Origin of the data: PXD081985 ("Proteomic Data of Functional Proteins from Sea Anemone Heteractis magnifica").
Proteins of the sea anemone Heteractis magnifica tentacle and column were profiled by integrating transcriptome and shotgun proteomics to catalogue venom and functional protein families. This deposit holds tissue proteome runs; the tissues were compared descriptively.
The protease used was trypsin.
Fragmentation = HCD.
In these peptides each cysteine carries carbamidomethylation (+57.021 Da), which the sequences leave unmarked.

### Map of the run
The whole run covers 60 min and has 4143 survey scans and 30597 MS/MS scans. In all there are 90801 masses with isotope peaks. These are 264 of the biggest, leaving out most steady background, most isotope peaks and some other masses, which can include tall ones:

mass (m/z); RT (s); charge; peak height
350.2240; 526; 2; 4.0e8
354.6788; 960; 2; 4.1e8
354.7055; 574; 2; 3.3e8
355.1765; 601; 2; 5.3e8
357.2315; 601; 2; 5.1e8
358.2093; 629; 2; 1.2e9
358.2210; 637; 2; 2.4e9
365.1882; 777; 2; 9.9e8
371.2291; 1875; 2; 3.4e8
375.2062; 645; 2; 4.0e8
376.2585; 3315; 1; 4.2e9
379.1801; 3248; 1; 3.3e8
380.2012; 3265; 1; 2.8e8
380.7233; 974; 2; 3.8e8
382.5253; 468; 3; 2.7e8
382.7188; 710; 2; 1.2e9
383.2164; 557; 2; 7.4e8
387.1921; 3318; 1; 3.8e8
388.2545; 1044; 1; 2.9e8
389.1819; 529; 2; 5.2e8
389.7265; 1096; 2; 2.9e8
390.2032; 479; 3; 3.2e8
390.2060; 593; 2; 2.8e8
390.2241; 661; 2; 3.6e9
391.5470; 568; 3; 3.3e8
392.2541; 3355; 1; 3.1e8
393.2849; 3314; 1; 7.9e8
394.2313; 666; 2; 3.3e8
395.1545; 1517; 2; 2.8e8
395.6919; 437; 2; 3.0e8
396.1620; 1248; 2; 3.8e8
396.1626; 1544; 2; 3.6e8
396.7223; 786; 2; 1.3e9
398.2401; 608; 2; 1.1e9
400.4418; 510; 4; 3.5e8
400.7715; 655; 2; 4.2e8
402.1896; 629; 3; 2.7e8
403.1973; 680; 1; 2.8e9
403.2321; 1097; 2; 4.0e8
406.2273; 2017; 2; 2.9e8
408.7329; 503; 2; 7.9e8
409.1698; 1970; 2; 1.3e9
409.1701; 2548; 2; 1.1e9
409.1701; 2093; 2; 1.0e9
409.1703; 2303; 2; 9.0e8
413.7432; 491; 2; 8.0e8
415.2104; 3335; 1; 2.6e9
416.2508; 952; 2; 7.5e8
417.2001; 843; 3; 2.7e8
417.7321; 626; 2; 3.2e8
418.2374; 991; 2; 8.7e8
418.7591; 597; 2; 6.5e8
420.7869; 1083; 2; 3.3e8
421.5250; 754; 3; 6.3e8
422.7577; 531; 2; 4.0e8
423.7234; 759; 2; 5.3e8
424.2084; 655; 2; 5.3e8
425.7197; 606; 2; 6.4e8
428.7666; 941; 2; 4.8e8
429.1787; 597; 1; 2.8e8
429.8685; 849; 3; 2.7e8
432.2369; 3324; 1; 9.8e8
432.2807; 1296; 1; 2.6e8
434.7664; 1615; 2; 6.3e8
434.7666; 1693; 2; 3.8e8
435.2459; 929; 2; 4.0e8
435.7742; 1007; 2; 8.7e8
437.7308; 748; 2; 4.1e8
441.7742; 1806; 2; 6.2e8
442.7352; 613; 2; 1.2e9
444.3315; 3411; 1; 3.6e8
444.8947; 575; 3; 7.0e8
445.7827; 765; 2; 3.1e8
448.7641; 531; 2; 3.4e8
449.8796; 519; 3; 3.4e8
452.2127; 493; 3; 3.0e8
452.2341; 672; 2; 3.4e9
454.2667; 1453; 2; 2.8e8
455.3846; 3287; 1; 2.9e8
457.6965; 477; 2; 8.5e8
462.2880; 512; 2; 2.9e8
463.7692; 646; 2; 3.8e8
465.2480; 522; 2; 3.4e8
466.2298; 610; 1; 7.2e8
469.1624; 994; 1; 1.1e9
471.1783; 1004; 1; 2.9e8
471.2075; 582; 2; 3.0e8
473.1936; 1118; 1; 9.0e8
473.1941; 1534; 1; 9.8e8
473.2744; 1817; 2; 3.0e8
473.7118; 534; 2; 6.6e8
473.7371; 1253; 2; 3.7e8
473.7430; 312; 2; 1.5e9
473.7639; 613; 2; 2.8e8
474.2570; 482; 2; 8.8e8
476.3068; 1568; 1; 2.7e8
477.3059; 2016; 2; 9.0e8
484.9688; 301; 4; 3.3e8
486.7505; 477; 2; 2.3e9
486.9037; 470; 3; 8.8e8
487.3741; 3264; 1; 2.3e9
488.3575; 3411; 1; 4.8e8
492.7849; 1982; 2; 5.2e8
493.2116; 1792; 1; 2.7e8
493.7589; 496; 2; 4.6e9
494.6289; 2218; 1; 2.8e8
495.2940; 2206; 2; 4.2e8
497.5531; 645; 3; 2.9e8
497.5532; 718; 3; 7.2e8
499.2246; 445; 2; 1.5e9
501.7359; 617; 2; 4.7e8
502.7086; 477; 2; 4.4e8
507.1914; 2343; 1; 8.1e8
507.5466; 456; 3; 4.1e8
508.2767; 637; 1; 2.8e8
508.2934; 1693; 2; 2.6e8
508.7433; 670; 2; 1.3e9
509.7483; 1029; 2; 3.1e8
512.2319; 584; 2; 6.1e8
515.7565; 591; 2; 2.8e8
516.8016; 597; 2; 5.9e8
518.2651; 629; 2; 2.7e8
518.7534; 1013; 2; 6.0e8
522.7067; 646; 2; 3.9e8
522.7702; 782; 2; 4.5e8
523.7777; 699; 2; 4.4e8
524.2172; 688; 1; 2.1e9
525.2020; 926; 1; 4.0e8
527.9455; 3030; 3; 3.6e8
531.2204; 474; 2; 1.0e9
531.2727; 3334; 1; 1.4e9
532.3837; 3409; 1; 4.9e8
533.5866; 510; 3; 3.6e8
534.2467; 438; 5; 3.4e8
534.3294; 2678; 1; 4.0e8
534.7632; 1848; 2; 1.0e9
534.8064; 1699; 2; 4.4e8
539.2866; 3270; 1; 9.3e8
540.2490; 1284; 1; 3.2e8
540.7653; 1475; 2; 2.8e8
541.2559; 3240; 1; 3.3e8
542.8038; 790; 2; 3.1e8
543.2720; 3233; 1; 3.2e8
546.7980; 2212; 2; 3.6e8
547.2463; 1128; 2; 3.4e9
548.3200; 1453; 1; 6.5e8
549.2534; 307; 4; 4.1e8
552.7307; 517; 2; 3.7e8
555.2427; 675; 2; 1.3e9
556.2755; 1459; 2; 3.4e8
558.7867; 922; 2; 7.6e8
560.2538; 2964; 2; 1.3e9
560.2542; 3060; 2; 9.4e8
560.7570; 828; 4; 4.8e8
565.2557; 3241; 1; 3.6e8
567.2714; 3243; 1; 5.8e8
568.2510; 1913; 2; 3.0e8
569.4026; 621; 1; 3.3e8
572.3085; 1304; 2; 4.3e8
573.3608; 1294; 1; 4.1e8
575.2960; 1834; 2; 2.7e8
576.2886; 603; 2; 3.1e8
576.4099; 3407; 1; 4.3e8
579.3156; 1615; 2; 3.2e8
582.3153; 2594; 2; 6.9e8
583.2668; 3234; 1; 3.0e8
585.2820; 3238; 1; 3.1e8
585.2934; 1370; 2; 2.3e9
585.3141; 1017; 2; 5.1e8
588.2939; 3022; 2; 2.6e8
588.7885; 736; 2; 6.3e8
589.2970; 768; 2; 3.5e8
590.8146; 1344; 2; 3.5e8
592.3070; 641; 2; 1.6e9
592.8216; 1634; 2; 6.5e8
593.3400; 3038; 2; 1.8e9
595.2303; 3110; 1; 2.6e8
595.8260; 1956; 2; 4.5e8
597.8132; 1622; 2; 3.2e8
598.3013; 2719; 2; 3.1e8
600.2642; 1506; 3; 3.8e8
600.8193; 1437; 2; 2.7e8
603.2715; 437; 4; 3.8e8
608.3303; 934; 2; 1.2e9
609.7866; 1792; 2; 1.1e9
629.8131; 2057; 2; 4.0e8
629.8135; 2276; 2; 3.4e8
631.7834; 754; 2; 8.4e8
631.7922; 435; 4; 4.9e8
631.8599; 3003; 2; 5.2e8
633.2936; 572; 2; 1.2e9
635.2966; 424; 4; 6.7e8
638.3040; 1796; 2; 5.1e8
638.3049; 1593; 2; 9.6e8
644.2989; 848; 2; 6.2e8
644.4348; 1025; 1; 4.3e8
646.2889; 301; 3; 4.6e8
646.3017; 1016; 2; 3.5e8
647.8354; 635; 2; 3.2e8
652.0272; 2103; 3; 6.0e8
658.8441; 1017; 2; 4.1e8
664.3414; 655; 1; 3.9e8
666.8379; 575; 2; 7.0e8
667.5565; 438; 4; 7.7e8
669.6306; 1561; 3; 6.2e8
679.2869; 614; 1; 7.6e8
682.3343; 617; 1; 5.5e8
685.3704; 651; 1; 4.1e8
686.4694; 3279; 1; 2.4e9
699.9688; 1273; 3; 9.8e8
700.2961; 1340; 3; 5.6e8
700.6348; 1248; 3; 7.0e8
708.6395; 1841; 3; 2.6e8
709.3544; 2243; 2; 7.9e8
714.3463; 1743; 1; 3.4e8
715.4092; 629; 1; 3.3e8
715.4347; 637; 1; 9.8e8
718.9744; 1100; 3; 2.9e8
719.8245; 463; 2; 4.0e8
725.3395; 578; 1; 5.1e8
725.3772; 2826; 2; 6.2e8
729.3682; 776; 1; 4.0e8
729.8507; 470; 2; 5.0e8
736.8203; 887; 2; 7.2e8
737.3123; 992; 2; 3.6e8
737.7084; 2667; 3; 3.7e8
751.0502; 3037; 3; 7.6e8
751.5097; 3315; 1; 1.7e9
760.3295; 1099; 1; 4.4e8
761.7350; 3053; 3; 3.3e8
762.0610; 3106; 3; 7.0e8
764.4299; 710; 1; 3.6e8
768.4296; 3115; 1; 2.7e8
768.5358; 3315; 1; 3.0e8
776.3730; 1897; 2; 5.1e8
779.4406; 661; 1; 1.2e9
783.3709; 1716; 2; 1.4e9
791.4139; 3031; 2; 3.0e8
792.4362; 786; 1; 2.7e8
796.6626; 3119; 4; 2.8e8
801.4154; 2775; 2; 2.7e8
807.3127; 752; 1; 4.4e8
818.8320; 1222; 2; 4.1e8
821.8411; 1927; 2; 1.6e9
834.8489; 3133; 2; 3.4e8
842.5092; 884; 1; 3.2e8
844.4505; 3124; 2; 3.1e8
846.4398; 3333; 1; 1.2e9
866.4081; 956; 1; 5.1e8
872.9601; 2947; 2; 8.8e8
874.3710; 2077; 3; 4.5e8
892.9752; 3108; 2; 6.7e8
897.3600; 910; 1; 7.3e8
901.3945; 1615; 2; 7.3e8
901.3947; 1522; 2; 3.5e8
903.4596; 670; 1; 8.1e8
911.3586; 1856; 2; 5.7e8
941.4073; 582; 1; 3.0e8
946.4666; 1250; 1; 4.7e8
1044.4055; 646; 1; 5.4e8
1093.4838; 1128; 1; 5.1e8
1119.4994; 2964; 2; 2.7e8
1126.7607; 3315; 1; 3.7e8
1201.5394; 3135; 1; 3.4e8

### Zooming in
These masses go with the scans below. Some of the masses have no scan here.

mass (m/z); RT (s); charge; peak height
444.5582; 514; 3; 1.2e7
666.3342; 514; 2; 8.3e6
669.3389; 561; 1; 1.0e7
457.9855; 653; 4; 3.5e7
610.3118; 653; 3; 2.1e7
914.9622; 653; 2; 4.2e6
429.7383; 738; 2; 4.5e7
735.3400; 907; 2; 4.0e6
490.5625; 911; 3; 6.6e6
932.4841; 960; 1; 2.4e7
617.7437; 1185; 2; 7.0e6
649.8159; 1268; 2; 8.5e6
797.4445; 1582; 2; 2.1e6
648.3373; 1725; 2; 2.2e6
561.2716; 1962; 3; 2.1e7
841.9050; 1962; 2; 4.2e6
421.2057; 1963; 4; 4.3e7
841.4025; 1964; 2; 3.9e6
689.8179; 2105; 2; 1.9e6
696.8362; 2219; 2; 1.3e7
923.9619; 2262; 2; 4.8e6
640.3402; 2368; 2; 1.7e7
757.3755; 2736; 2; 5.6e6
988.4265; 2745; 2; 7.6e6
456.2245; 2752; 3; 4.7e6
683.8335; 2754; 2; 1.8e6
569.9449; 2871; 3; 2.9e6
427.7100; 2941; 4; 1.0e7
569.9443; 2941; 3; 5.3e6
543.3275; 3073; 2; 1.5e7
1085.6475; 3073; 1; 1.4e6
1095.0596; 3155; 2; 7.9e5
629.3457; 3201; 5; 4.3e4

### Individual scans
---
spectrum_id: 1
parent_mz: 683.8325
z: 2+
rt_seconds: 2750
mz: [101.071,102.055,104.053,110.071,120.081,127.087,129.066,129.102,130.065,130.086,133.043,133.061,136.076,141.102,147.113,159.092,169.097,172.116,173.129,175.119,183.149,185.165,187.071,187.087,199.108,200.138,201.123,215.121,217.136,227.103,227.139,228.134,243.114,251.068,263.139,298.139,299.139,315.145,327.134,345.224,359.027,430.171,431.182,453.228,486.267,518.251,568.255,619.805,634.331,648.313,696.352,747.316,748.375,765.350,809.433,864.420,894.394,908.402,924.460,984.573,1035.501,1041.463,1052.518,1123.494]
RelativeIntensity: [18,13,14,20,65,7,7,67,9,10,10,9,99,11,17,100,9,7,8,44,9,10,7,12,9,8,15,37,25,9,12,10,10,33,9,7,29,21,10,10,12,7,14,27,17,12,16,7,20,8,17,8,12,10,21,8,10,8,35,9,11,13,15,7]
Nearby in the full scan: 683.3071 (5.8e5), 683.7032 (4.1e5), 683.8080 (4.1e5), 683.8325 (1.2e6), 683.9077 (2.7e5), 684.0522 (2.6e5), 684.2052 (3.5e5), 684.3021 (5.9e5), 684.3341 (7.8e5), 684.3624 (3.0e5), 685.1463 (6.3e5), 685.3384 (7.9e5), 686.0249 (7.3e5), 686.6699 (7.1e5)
Interpreted peaks:
ion	m/z
Imm-W	159.092
Imm-F	120.081
y1	175.119
y7	924.460
y3	453.228
y6	809.433
b3	315.145
a2	101.071
y5	696.352
y4	568.255
y8	1052.518
Imm-M	104.053
y8-NH3(2+)	518.251
y8-NH3	1035.501
y10(2+)	648.313
b2	129.066
y9(2+)	619.805
WQD internal	430.171
Proposed sequence: AGWQDLKDFMR
Confidence: 99%

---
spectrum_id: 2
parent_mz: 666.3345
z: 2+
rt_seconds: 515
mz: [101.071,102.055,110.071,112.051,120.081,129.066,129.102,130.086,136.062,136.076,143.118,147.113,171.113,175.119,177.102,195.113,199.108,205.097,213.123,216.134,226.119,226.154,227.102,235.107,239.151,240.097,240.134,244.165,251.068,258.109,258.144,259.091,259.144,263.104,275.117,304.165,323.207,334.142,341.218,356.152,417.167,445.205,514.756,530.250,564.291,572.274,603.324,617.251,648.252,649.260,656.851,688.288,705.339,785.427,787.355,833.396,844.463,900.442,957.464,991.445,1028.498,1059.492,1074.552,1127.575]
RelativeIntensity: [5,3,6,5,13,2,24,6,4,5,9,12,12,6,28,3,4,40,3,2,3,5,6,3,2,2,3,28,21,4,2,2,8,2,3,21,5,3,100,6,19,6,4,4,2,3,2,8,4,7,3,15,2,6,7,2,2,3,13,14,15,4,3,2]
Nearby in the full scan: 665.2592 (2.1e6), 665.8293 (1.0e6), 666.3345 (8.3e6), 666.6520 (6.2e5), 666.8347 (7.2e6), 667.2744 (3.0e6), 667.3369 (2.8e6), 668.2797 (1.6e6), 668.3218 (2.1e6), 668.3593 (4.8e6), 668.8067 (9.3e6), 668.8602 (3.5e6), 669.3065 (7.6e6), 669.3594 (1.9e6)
Interpreted peaks:
ion	m/z
y3	341.218
b2	205.097
a2	177.102
y2	244.165
y1-H2O	129.102
b3	304.165
y10	1028.498
b10	991.445
Imm-F	120.081
y9	957.464
VA internal	171.113
y1	147.113
VA-CO internal	143.118
DSKN internal	445.205
y1-NH3	130.086
AG-CO internal	101.071
y2-H2O	226.154
y3-H2O	323.207
y10(2+)	514.756
PP internal	195.113
y8	900.442
AG internal	129.066
y11(2+)	564.291
SK internal	216.134
y11	1127.575
Proposed sequence: GFVAGDSKNDPPK
Confidence: 99%

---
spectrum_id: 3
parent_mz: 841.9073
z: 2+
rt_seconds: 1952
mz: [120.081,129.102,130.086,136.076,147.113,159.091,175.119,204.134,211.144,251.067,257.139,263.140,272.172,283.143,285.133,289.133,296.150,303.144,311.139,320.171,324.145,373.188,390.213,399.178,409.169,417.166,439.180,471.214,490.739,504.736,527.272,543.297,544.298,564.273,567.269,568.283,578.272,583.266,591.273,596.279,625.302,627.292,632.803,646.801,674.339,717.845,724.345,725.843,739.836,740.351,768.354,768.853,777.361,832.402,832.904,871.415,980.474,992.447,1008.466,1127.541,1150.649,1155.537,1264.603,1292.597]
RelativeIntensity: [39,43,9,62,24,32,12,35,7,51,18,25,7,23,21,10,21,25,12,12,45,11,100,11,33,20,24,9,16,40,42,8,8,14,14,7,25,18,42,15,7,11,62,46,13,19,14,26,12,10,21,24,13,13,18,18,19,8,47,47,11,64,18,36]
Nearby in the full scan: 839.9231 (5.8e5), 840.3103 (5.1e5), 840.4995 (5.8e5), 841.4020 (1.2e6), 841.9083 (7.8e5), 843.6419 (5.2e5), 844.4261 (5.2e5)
Interpreted peaks:
ion	m/z
y3	390.213
b8	1155.537
Imm-Y	136.076
b7	1008.466
a8	1127.541
b9(2+)	646.801
HW internal	324.145
y1-H2O	129.102
y4	527.272
b7(2+)	504.736
Imm-F	120.081
b9	1292.597
y2	204.134
Imm-W	159.091
b8(2+)	578.272
b2-NH3	303.144
b11(2+) iso1	768.853
y1	147.113
HW-CO internal	296.150
b11(2+)	768.354
FH internal	285.133
a7	980.474
b6	871.415
FH-CO internal	257.139
precursor-H2O(2+) iso1	832.904
a9	1264.603
b4	596.279
b5	724.345
y5	674.339
precursor-H2O(2+)	832.402
b10(2+)	739.836
b2	320.171
y3-NH3	373.188
FHW internal	471.214
y1-NH3	130.086
a4	568.283
Proposed sequence: YRFEQFHFHWGK isolated at M+1
Confidence: 99%

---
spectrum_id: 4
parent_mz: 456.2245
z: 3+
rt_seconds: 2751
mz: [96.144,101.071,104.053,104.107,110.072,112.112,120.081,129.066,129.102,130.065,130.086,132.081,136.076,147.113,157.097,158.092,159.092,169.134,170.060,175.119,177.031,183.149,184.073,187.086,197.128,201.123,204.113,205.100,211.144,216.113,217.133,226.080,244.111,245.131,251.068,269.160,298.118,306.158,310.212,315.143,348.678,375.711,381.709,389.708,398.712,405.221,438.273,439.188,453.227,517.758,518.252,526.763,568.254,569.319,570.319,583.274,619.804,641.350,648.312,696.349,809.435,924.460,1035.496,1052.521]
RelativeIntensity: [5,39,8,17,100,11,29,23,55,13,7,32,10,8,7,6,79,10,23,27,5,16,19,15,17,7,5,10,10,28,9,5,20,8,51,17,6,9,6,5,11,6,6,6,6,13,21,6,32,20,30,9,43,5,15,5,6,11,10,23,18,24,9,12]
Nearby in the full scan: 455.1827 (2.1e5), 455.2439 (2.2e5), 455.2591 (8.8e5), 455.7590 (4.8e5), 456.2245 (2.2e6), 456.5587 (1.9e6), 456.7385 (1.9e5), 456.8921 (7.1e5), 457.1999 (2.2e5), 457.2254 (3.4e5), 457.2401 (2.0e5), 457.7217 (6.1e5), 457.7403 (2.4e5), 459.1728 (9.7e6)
Same neutral mass as scan 1, in a different charge state and at about the same time. Shared peaks include that scan's y3, y4, y5, y6, y7, y8, y9(2+) and y10(2+).
Interpreted peaks:
ion	m/z
Imm-W	159.092
y4	568.254
a2	101.071
y3	453.227
y8-NH3(2+)	518.252
Imm-F	120.081
y1	175.119
y7	924.460
b2	129.066
y5	696.349
y8-H2O(2+)	517.758
y6	809.435
y6(2+)	405.221
y8	1052.521
y5(2+)	348.678
y10(2+)	648.312
y8(2+)	526.763
y8-NH3	1035.496
y2	306.158
Imm-M	104.053
y9(2+)	619.804
y1-NH3	158.092
b3	315.143
Proposed sequence: AGWQDLKDFMR
Confidence: 99%

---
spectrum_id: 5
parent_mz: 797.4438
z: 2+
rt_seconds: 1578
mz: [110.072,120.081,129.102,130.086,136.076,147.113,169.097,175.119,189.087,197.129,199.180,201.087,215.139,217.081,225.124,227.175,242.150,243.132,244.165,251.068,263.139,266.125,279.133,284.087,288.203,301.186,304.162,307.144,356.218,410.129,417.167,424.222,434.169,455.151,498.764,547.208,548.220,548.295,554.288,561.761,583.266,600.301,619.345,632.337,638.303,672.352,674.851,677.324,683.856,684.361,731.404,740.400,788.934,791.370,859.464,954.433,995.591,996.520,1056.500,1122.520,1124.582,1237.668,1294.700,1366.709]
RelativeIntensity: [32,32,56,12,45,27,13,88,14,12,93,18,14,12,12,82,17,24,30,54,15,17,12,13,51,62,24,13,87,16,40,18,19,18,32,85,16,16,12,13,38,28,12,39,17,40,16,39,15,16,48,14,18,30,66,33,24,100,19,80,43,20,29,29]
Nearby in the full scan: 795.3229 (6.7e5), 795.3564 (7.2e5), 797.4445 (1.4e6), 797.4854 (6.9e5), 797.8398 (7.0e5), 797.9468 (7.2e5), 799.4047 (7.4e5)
Interpreted peaks:
ion	m/z
y8	996.520
a2	199.180
y1	175.119
b3	356.218
b2	227.175
y7	859.464
y6	731.404
y9	1124.582
y5	632.337
y8(2+)	498.764
Imm-H	110.072
y11	1366.709
IE internal	243.132
y2	304.162
y10	1237.668
QH internal	266.125
LQ internal	242.150
y11-H2O(2+)	674.851
y11(2+) iso1	684.361
y11(2+)	683.856
y12(2+)	740.400
IE-CO internal	215.139
IE-H2O internal	225.124
Proposed sequence: IIELQHQVSQLER isolated at M+1
Confidence: 99%

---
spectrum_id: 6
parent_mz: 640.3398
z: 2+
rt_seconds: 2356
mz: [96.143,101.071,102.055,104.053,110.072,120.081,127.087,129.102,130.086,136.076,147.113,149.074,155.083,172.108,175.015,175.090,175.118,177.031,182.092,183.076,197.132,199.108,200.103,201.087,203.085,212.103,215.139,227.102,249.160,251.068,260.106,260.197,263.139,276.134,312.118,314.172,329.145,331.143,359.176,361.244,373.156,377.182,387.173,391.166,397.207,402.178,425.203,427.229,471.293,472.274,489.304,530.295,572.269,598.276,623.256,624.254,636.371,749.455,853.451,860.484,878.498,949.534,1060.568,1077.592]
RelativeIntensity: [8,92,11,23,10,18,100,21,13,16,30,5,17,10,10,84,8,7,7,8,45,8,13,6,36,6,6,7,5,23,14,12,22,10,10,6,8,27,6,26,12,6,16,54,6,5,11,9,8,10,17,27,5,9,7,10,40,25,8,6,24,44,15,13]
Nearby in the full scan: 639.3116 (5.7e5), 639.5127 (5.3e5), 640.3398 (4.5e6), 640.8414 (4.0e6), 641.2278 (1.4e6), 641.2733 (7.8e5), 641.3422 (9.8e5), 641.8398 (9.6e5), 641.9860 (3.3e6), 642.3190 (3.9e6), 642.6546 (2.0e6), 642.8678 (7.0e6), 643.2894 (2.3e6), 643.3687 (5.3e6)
Interpreted peaks:
ion	m/z
Imm-Q	101.071
a2	175.090
y8	949.534
y5	636.371
b2	203.085
y1	147.113
y9-H2O(2+)	530.295
b3	331.143
y3	361.244
y6	749.455
y7	878.498
Imm-M	104.053
y1-H2O	129.102
Imm-F	120.081
y4	489.304
y9-NH3	1060.568
MQ internal	260.106
QA internal	200.103
y1-NH3	130.086
y9	1077.592
y2	260.197
Imm-E	102.055
QA-CO internal	172.108
FQ internal	276.134
y4-NH3	472.274
AE-H2O internal	183.076
QAE internal	329.145
y4-H2O	471.293
AE internal	201.087
y7-H2O	860.484
AEL internal	314.172
FQT internal	377.182
TL internal	215.139
b4	402.178
Proposed sequence: AMQAELFQTLK
Confidence: 99%

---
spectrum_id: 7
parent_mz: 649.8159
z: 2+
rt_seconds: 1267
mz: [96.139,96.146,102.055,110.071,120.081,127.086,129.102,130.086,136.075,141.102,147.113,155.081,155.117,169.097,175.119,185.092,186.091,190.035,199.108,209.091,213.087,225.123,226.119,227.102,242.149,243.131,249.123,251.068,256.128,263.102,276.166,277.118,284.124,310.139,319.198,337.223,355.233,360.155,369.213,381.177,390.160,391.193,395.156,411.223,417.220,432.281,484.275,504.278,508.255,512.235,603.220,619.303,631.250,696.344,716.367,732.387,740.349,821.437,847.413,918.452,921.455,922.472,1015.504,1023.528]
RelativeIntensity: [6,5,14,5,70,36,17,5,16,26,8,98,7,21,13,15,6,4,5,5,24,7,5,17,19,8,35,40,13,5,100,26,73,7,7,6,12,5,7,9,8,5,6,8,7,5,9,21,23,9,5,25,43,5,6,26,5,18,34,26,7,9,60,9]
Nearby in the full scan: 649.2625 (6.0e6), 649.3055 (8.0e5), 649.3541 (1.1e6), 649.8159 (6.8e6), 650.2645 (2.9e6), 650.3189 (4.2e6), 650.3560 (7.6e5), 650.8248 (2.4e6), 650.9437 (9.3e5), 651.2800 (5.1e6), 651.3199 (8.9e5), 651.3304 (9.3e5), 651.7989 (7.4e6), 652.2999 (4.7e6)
Interpreted peaks:
ion	m/z
y2	276.166
b2	155.081
b3	284.124
y9	1015.504
a2	127.086
y7	847.413
y8	918.452
PA-CO internal	141.102
y6	732.387
y5	619.303
y9(2+)	508.255
y4	504.278
PA internal	169.097
EP internal	227.102
Imm-E	102.055
a3	256.128
y1	175.119
b4	381.177
PADID internal	512.235
y3	391.193
EP-CO internal	199.108
EP-H2O internal	209.091
Proposed sequence: [Delta:H(2)C(2)]-AGEPADIDIDTR
Confidence: 85%
Alternative assignments: other [15%]

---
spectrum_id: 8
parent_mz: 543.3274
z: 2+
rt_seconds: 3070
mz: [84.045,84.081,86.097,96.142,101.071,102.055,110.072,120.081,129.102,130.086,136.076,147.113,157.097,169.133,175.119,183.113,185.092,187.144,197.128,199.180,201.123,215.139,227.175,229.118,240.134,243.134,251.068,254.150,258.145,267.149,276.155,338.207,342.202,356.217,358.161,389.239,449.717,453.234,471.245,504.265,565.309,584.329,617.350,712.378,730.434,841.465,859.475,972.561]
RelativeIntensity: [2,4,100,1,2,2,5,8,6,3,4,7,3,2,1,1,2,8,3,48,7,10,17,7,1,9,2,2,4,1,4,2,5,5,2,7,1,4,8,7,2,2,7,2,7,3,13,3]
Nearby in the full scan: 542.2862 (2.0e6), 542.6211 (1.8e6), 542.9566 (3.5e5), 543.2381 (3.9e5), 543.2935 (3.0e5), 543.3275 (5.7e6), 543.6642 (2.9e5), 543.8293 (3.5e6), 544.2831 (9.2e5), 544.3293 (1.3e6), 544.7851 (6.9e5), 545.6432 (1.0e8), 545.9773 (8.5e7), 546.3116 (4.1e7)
Interpreted peaks:
ion	m/z
Imm-L/I	86.097
a2	199.180
b2	227.175
y7	859.475
LE-CO internal	215.139
LE internal	243.134
EILD internal	471.245
y5	617.350
LD-CO internal	201.123
y4	504.265
LD internal	229.118
y3	389.239
y1	147.113
y6	730.434
y1-H2O	129.102
b3	356.217
ILD internal	342.202
y2	276.155
y2-H2O	258.145
Imm-K-NH3	84.081
y7-H2O	841.465
y1-NH3	130.086
y8	972.561
DLE internal	358.161
Imm-E	102.055
Imm-E-H2O	84.045
b3-H2O	338.207
Proposed sequence: LLEILDLEK
Confidence: 99%

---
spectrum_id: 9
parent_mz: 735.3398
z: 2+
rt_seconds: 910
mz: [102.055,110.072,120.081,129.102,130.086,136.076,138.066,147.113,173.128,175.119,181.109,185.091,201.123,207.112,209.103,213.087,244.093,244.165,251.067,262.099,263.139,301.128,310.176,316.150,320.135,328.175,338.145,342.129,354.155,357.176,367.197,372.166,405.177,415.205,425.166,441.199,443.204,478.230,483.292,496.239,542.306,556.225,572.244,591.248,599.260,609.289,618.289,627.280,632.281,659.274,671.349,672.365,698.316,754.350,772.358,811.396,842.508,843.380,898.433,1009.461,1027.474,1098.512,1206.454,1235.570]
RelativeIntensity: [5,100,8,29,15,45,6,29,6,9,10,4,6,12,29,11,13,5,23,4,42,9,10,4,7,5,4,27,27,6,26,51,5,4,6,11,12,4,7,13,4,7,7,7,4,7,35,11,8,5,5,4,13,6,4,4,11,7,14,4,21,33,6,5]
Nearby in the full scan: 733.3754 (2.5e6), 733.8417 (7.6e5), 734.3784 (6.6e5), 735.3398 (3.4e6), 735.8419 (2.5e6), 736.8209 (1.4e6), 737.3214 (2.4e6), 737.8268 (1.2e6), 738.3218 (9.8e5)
Interpreted peaks:
ion	m/z
Imm-H	110.072
b3	372.166
Imm-Y	136.076
y11(2+)	618.289
y10	1098.512
HA internal	209.103
y1-H2O	129.102
y1	147.113
b3-H2O	354.155
y3	367.197
y9	1027.474
y1-NH3	130.086
y8	898.433
y4	496.239
y6	698.316
a2	207.112
b4	443.204
y5	627.280
HA-CO internal	181.109
y2	310.176
YH internal	301.128
b5	572.244
y11-H2O(2+)	609.289
HAE-H2O internal	320.135
SI internal	201.123
SI-CO internal	173.128
b7-H2O	754.350
b6	659.274
Imm-E	102.055
y11	1235.570
HAE internal	338.145
y4-H2O	478.230
y7	811.396
b7	772.358
y9-H2O	1009.461
a4	415.205
Proposed sequence: AYHAESIAMEGYK
Confidence: 99%

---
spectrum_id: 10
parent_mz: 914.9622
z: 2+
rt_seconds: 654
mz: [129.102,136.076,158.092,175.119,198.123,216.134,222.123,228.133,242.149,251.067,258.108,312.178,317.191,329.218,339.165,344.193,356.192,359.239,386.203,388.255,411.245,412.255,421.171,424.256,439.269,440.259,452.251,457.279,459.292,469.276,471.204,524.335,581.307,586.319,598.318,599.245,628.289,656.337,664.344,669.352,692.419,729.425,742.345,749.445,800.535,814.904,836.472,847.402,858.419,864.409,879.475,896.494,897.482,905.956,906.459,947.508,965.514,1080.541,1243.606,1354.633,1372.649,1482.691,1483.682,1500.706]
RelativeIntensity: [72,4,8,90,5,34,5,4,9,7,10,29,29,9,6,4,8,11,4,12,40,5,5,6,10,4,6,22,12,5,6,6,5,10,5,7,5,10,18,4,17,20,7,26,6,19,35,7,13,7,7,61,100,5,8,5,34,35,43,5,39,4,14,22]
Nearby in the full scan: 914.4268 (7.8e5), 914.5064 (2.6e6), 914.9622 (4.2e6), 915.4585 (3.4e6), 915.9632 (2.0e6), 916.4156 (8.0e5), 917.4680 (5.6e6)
Interpreted peaks:
ion	m/z
y1	175.119
y11	1243.606
y3	411.245
y12	1372.649
y8	836.472
y10	1080.541
SK internal	216.134
y9	965.514
y2	312.178
y7	749.445
b4	457.279
y13	1500.706
y14(2+)	814.904
y6	692.419
y13-NH3	1483.682
y15(2+)	858.419
QE internal	258.108
b4-H2O	439.269
b5	586.319
b3	329.218
y1-NH3	158.092
precursor-H2O(2+) iso1	906.459
y13-NH3(2+)	742.345
b7	864.409
y4	524.335
y12-H2O	1354.633
SK-H2O internal	198.123
precursor-H2O(2+)	905.956
y9-H2O	947.508
QEY internal	421.171
SKQ internal	344.193
y13-H2O	1482.691
Imm-Y	136.076
KQE internal	386.203
Proposed sequence: ISKQEYDESGPAIVHR
Confidence: 99%

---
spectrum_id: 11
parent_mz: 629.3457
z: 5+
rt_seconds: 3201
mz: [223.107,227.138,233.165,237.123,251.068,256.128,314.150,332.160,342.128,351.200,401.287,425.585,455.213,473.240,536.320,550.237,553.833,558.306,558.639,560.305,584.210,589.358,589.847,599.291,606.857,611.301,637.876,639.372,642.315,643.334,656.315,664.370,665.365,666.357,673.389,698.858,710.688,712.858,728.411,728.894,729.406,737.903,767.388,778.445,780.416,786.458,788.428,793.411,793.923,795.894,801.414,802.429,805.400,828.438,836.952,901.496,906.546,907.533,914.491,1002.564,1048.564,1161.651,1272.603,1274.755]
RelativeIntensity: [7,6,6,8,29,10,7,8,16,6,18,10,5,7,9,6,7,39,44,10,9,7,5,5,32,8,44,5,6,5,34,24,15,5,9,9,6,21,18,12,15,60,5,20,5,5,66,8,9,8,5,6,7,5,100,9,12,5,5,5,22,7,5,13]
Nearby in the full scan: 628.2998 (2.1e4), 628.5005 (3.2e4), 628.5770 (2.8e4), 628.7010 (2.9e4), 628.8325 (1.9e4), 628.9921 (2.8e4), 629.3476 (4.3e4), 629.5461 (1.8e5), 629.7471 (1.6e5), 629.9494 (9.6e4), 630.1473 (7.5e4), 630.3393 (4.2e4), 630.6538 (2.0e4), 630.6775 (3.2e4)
Interpreted peaks:
ion	m/z
y11(2+)	637.876
b11(2+)	656.315
b12(2+)	712.858
y6	778.445
y5	665.365
b6	729.406
y11	1274.755
y7	906.546
PAS internal	256.128
y11(3+)	425.585
y4	536.320
PSF internal	332.160
b14-H2O(2+)	795.894
y9(2+)	553.833
PSF-H2O internal	314.150
y10(2+)	589.358
b10(2+)	599.291
y16-H2O(2+)	907.533
Proposed sequence: VILHQ[Deamidated]HPPCNNIPSFLPASLKLETFLR
Confidence: 40%
Alternative assignments: VILHQHPPCN[Deamidated]NIPSFLPASLKLETFLR [30%]; VILHQHPPCNN[Deamidated]IPSFLPASLKLETFLR [10%]; other [20%]
Same sequence; the site is what is uncertain.

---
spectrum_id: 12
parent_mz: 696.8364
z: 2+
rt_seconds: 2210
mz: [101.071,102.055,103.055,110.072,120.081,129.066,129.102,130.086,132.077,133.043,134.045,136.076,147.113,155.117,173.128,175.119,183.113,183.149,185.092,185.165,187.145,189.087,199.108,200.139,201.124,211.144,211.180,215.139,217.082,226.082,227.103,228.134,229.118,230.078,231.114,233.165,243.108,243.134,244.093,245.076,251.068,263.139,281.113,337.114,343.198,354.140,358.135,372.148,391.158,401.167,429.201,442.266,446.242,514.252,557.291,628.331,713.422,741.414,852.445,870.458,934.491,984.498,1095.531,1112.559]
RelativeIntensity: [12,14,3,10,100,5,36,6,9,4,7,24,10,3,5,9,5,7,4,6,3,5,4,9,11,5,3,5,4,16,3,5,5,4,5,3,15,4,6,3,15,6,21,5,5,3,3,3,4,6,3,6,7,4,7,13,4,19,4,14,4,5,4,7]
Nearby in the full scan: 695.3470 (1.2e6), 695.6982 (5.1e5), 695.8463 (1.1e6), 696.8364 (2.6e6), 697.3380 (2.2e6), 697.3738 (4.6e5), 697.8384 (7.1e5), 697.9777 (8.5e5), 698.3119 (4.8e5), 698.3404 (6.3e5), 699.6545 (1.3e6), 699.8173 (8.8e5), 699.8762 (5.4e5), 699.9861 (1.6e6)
Interpreted peaks:
ion	m/z
Imm-F	120.081
y2	281.113
b7	741.414
Imm-E	102.055
b8	870.458
b6	628.331
Imm-Q	101.071
y1	134.045
b5	557.291
b10	1112.559
b4	442.266
DVDA internal	401.167
b2-NH3	211.144
b9	984.498
b3	343.198
b10-NH3	1095.531
b8-H2O	852.445
y3-H2O	391.158
a7	713.422
VDVD internal	429.201
Proposed sequence: KVDVDALENQFD
Confidence: 99%

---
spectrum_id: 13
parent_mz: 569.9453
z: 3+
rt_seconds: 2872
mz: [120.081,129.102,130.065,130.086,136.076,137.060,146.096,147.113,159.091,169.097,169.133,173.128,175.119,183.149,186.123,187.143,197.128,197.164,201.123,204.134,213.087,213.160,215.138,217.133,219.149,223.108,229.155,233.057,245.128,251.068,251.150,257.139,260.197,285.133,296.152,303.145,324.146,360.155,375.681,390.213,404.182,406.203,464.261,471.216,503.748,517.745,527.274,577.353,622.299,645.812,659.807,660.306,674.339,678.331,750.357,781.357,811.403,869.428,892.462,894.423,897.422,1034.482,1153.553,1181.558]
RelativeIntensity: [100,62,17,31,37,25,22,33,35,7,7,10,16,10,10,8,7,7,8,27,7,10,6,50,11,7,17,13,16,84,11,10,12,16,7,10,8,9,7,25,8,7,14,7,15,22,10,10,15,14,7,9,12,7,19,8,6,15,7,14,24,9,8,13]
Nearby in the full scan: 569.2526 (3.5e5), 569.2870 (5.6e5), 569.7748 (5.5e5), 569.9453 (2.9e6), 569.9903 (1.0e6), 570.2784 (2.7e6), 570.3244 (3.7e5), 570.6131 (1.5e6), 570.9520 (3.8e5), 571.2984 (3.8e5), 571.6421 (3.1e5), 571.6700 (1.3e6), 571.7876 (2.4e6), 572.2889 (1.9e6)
Interpreted peaks: none
Proposed sequence: no reliable match

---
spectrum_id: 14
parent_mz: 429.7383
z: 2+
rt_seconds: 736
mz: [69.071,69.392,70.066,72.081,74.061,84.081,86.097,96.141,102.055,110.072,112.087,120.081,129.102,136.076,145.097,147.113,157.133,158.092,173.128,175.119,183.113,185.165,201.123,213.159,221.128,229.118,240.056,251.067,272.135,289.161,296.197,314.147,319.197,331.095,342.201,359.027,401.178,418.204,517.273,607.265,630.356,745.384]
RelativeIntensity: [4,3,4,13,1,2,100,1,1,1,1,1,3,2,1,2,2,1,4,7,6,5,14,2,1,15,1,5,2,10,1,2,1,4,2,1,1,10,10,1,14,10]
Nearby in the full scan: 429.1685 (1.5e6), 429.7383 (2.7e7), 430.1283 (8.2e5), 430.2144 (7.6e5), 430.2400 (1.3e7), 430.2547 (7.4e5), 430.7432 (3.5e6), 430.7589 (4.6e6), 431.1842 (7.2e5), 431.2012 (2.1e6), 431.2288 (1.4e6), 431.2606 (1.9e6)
Interpreted peaks:
ion	m/z
Imm-L/I	86.097
b2	229.118
a2	201.123
y5	630.356
Imm-V	72.081
y6	745.384
y2	289.161
y3	418.204
y4	517.273
y1	175.119
LV-CO internal	185.165
y2-NH3	272.135
b3	342.201
LV internal	213.159
y3-NH3	401.178
Imm-R-NH3	112.087
Imm-E	102.055
y1-NH3	158.092
Proposed sequence: IDLVENR
Confidence: 25%
Alternative assignments: IDIVENR [25%]; LDLVENR [25%]; VELVENR [15%]

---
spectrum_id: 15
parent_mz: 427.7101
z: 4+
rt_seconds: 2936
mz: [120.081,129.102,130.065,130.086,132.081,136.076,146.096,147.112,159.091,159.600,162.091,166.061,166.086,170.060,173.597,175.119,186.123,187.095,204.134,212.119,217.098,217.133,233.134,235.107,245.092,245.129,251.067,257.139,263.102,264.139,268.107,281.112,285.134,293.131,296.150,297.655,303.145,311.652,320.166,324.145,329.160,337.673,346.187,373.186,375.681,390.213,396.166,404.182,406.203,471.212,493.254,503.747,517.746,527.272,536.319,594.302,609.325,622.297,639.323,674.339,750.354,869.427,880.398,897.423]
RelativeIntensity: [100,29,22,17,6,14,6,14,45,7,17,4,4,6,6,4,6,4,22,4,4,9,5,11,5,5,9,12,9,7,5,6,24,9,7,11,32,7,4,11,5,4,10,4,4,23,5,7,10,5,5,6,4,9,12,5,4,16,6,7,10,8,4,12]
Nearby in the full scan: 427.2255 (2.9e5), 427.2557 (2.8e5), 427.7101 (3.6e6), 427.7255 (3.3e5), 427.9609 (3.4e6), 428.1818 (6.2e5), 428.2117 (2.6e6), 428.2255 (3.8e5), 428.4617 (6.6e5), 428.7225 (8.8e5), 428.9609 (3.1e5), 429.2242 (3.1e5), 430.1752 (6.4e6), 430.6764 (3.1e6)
Interpreted peaks:
ion	m/z
Imm-F	120.081
Imm-W	159.091
y1-H2O	129.102
FH internal	285.134
y3	390.213
y2	204.134
y1-NH3	130.086
a1	162.091
b4	622.297
y1	147.112
Imm-Y	136.076
b6	897.423
FH-CO internal	257.139
HW internal	324.145
b5	750.354
y6(2+)	406.203
b2	346.187
y4	527.272
a6	869.427
y5	674.339
y4(2+)	264.139
b4(2+)	311.652
HW-CO internal	296.150
y2-H2O	186.123
b2(2+)	173.597
b3	493.254
a4	594.302
FHW internal	471.212
b2-NH3	329.160
b6-NH3	880.398
y5(2+)	337.673
b7(2+)	517.746
y3-NH3(2+)	187.095
y3-NH3	373.186
b5(2+)	375.681
Proposed sequence: [Delta:H(2)C(2)]-YRFEQFHFHWGK
Confidence: 85%
Alternative assignments: other [15%]

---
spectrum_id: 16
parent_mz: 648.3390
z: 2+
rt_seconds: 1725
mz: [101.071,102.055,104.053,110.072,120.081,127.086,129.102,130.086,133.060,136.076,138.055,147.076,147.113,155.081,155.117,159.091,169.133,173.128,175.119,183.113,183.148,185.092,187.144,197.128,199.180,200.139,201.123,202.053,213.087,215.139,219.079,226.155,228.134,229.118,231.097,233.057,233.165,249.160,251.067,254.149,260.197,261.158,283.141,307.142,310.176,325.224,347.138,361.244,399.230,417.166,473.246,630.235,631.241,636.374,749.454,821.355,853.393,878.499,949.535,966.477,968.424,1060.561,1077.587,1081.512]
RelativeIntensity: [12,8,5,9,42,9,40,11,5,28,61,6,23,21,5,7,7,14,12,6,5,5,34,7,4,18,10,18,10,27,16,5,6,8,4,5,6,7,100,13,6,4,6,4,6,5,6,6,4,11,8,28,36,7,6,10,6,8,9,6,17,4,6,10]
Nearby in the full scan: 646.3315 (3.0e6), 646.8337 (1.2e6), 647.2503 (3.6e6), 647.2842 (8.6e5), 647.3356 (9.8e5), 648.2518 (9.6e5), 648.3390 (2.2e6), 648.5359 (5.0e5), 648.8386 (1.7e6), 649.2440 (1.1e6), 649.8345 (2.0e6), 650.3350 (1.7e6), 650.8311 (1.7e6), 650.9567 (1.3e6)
Compared with scan 6, the neutral mass is about 16.00 Da heavier. Shared peaks include that scan's y1, y2, y3, y5, y6, y7, y8 and y9. Shifted by that mass: that scan's b2 to 219.079, b3 to 347.138.
Interpreted peaks:
ion	m/z
Imm-F	120.081
y1-H2O	129.102
y1	147.113
b2-CH4SO	155.081
b2	219.079
Imm-Q	101.071
y1-NH3	130.086
y8	949.535
Imm-E	102.055
y7	878.499
y5	636.374
y3	361.244
b3-CH4SO	283.141
b3	347.138
y9	1077.587
y6	749.454
y5-NH3(2+)	310.176
y2	260.197
Imm-M	104.053
y9-NH3	1060.561
Proposed sequence: AM[Oxidation]QAELFQTLK
Confidence: 99%

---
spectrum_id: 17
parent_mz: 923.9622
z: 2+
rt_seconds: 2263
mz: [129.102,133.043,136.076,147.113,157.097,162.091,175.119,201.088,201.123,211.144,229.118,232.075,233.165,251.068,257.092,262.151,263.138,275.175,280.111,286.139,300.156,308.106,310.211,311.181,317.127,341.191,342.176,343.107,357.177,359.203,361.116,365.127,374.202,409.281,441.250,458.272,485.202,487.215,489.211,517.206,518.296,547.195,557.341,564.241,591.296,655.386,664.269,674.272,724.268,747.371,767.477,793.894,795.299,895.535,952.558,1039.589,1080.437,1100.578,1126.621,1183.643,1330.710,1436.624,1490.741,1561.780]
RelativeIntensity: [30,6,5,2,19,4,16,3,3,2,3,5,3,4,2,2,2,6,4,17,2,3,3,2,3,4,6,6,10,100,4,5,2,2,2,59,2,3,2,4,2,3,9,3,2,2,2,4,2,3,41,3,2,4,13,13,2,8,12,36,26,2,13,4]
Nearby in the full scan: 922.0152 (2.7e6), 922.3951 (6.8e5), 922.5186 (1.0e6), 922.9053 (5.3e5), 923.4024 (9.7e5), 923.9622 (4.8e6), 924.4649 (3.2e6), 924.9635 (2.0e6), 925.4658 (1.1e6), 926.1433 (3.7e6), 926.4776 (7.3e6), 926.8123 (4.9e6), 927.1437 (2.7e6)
Interpreted peaks:
ion	m/z
y3	359.203
y4	458.272
y7	767.477
y12	1183.643
a2	129.102
y13	1330.710
b2	157.097
b3	286.139
y1	175.119
y9	952.558
y10	1039.589
y14	1490.741
y11	1126.621
b4	357.177
y5	557.341
y3-NH3	342.176
EAC-H2O internal	343.107
Imm-C(cam)	133.043
CFG internal	365.127
AC internal	232.075
EAC internal	361.116
y3-H2O	341.191
CF-CO internal	280.111
y8	895.535
y15	1561.780
b5	517.206
CF internal	308.106
VE internal	229.118
EA internal	201.088
VE-CO internal	201.123
PLV internal	310.211
PL internal	211.144
y2	262.151
VEA internal	300.156
b11	1080.437
a5	489.211
y4-NH3	441.250
PLVV internal	409.281
Proposed sequence: GVEACFGSSGQPLVVPSR
Confidence: 99%

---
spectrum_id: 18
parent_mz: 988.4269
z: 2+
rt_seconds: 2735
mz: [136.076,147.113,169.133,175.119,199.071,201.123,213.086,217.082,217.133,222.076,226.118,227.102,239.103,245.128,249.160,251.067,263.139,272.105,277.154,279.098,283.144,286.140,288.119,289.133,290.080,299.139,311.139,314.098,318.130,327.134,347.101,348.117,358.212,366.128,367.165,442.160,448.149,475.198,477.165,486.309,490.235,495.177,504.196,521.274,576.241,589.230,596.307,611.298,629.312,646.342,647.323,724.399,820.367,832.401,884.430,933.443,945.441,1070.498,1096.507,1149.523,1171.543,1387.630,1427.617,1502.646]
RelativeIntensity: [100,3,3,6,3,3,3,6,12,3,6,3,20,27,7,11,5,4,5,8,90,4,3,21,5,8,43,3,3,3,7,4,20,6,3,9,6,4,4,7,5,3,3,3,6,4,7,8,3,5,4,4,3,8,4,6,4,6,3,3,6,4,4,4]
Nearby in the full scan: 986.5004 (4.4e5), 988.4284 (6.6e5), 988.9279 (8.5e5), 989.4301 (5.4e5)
Interpreted peaks:
ion	m/z
Imm-Y	136.076
a2	283.144
b2	311.139
PF internal	245.128
CK internal	289.133
y2	239.103
PFI internal	358.212
PF-CO internal	217.133
YYD internal	442.160
YY-CO internal	299.139
YD internal	279.098
y5	596.307
IY-CO internal	249.160
KPFI internal	486.309
GEC internal	347.101
TGEC internal	448.149
YDS internal	366.128
y10	1171.543
y9	1070.498
SE internal	217.082
IY internal	277.154
EC internal	290.080
y13	1502.646
y6	724.399
y12	1387.630
GECK internal	475.198
b4	589.230
YDS-H2O internal	348.117
y7	884.430
PFIY internal	521.274
SE-H2O internal	199.071
ETG internal	288.119
YY internal	327.134
SET internal	318.130
Proposed sequence: FYYDSETGECKPFIYG
Confidence: 99%

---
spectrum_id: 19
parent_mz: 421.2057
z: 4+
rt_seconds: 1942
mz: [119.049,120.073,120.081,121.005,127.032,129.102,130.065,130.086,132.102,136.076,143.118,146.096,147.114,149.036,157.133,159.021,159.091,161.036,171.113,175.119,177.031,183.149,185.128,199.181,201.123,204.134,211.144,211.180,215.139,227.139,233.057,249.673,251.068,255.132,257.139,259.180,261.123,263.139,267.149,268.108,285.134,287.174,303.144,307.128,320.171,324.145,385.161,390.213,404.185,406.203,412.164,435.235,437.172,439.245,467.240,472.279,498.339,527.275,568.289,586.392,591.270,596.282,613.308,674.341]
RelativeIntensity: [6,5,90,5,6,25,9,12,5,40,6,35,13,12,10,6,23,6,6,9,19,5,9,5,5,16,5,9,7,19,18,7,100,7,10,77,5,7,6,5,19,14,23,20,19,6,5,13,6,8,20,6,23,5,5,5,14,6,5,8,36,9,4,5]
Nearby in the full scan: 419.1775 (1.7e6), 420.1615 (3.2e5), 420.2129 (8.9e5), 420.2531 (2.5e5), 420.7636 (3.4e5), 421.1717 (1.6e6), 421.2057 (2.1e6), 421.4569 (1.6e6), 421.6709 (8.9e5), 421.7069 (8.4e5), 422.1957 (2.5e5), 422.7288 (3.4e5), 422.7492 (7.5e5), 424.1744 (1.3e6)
Compared with scan 15, this peptide measures about 26.02 Da lighter. The peaks in common include that scan's y1, y2, y3, y4, y5 and y6(2+). Shifted by that mass: that scan's b2 to 320.171, b3 to 467.240, b4 to 596.282.
Interpreted peaks:
ion	m/z
Imm-F	120.081
Imm-Y	136.076
y1-H2O	129.102
Imm-W	159.091
b2-NH3	303.144
b2	320.171
y2	204.134
y1	147.114
y3	390.213
y1-NH3	130.086
b4	596.282
y6(2+)	406.203
y4	527.275
b3	467.240
y5	674.341
a3	439.245
a4	568.289
Proposed sequence: YRFEQFHFHWGK
Confidence: 99%

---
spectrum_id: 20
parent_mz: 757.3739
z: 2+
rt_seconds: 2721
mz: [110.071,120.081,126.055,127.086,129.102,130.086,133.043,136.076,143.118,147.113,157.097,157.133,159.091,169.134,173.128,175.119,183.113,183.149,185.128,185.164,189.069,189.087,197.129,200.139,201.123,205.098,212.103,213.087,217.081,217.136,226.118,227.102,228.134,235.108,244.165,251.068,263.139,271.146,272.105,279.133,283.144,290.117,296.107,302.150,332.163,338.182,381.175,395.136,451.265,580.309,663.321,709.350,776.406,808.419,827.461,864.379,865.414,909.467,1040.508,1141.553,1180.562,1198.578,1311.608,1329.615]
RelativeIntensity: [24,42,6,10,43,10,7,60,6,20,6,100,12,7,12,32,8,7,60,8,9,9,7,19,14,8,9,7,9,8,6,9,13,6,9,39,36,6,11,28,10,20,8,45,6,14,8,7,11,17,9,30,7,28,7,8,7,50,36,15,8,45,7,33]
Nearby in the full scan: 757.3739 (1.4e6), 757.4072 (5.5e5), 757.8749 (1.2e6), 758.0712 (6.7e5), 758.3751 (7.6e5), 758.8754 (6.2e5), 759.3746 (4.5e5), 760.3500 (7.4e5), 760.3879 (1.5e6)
Interpreted peaks:
ion	m/z
a2	157.133
Imm-Y	136.076
b2	185.128
y7	909.467
y10	1198.578
y8	1040.508
y11	1329.615
y1	175.119
y5	709.350
y6	808.419
MGT internal	290.117
y4	580.309
y9	1141.553
TV internal	201.123
y2	338.182
TV-CO internal	173.128
y3	451.265
MGT-H2O internal	272.105
MG internal	189.069
y10-H2O	1180.562
TV-H2O internal	183.113
y11-H2O	1311.608
MTV internal	332.163
Proposed sequence: AIMGTMTVEEIYR
Confidence: 99%

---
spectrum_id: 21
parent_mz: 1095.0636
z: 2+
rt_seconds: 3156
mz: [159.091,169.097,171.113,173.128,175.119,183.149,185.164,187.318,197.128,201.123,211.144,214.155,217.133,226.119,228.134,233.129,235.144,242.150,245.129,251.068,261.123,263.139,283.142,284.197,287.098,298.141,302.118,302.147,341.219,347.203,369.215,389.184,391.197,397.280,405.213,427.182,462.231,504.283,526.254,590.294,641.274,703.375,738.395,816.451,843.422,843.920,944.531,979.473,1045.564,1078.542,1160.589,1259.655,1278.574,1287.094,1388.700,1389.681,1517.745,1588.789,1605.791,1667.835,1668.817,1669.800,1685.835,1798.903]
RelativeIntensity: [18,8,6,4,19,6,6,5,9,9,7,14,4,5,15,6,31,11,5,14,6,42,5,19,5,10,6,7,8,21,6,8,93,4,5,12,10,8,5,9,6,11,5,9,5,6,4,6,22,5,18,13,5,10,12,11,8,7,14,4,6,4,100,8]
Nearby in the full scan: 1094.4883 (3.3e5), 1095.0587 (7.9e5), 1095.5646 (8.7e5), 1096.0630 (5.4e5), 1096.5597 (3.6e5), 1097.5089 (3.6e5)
Interpreted peaks:
ion	m/z
y15	1685.835
b3	391.197
b2	263.139
a2	235.144
y9	1045.564
y3	347.203
y1	175.119
y10	1160.589
VQ internal	228.134
QL-CO internal	214.155
y11	1259.655
y12	1388.700
PAEE internal	427.182
QL internal	242.150
y6	703.375
PAE internal	298.141
y4	462.231
y5	590.294
y7	816.451
PA internal	169.097
y16	1798.903
y13	1517.745
b4	504.283
VQL internal	341.219
y14	1588.789
LP internal	211.144
LP-CO internal	183.149
y15(2+) iso1	843.920
PAEEVD internal	641.274
y15-NH3	1668.817
y15(2+)	843.422
b2-H2O	245.129
PAEEV internal	526.254
y15-H2O	1667.835
Proposed sequence: YVQLPAEEVDTQLLQDATR
Confidence: 99%

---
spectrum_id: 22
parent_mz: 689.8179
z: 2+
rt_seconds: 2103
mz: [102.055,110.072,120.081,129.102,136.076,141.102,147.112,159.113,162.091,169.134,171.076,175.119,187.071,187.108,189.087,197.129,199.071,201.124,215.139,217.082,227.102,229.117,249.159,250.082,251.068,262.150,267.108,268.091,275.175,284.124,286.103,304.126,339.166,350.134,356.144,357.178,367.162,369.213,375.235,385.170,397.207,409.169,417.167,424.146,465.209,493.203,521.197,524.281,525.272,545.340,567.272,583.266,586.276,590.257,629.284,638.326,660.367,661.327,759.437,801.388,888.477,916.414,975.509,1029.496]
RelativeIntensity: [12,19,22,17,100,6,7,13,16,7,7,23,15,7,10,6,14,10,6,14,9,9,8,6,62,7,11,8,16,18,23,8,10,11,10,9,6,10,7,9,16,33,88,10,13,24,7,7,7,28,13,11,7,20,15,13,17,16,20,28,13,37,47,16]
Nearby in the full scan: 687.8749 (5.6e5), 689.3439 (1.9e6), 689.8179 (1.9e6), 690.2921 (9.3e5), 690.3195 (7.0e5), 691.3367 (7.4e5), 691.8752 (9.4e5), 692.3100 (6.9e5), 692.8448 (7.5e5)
Interpreted peaks:
ion	m/z
Imm-Y	136.076
y7	916.414
y6	801.388
y1	175.119
Imm-F	120.081
y8	1029.496
b2	187.071
y5	638.326
a1	102.055
b3	350.134
y4	524.281
Proposed sequence: EGYLDYNTFTR
Confidence: 99%

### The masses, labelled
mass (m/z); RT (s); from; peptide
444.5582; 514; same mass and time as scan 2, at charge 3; GFVAGDSKNDPPK
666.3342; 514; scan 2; GFVAGDSKNDPPK
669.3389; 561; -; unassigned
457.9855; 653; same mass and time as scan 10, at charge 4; ISKQEYDESGPAIVHR
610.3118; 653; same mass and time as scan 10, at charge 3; ISKQEYDESGPAIVHR
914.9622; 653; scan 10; ISKQEYDESGPAIVHR
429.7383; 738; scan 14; IDLVENR (I or L uncertain)
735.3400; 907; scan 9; AYHAESIAMEGYK
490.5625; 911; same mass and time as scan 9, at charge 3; AYHAESIAMEGYK
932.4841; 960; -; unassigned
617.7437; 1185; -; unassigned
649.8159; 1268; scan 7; [Delta:H(2)C(2)]-AGEPADIDIDTR
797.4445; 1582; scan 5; IIELQHQVSQLER isolated at M+1
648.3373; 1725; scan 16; AM[Oxidation]QAELFQTLK
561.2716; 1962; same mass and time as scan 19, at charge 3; YRFEQFHFHWGK
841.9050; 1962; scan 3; YRFEQFHFHWGK isolated at M+1
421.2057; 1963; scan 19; YRFEQFHFHWGK
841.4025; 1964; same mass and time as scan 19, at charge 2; YRFEQFHFHWGK
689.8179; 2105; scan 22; EGYLDYNTFTR
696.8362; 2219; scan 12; KVDVDALENQFD
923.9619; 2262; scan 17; GVEACFGSSGQPLVVPSR
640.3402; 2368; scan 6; AMQAELFQTLK
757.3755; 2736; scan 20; AIMGTMTVEEIYR
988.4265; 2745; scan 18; FYYDSETGECKPFIYG
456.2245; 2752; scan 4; AGWQDLKDFMR
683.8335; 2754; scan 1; AGWQDLKDFMR
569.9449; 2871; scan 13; unassigned
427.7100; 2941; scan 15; [Delta:H(2)C(2)]-YRFEQFHFHWGK
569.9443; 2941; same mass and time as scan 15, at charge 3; [Delta:H(2)C(2)]-YRFEQFHFHWGK
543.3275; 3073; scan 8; LLEILDLEK
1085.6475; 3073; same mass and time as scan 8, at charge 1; LLEILDLEK
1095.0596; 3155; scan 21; YVQLPAEEVDTQLLQDATR
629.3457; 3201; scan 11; VILHQ[Deamidated]HPPCNNIPSFLPASLKLETFLR (only a guess)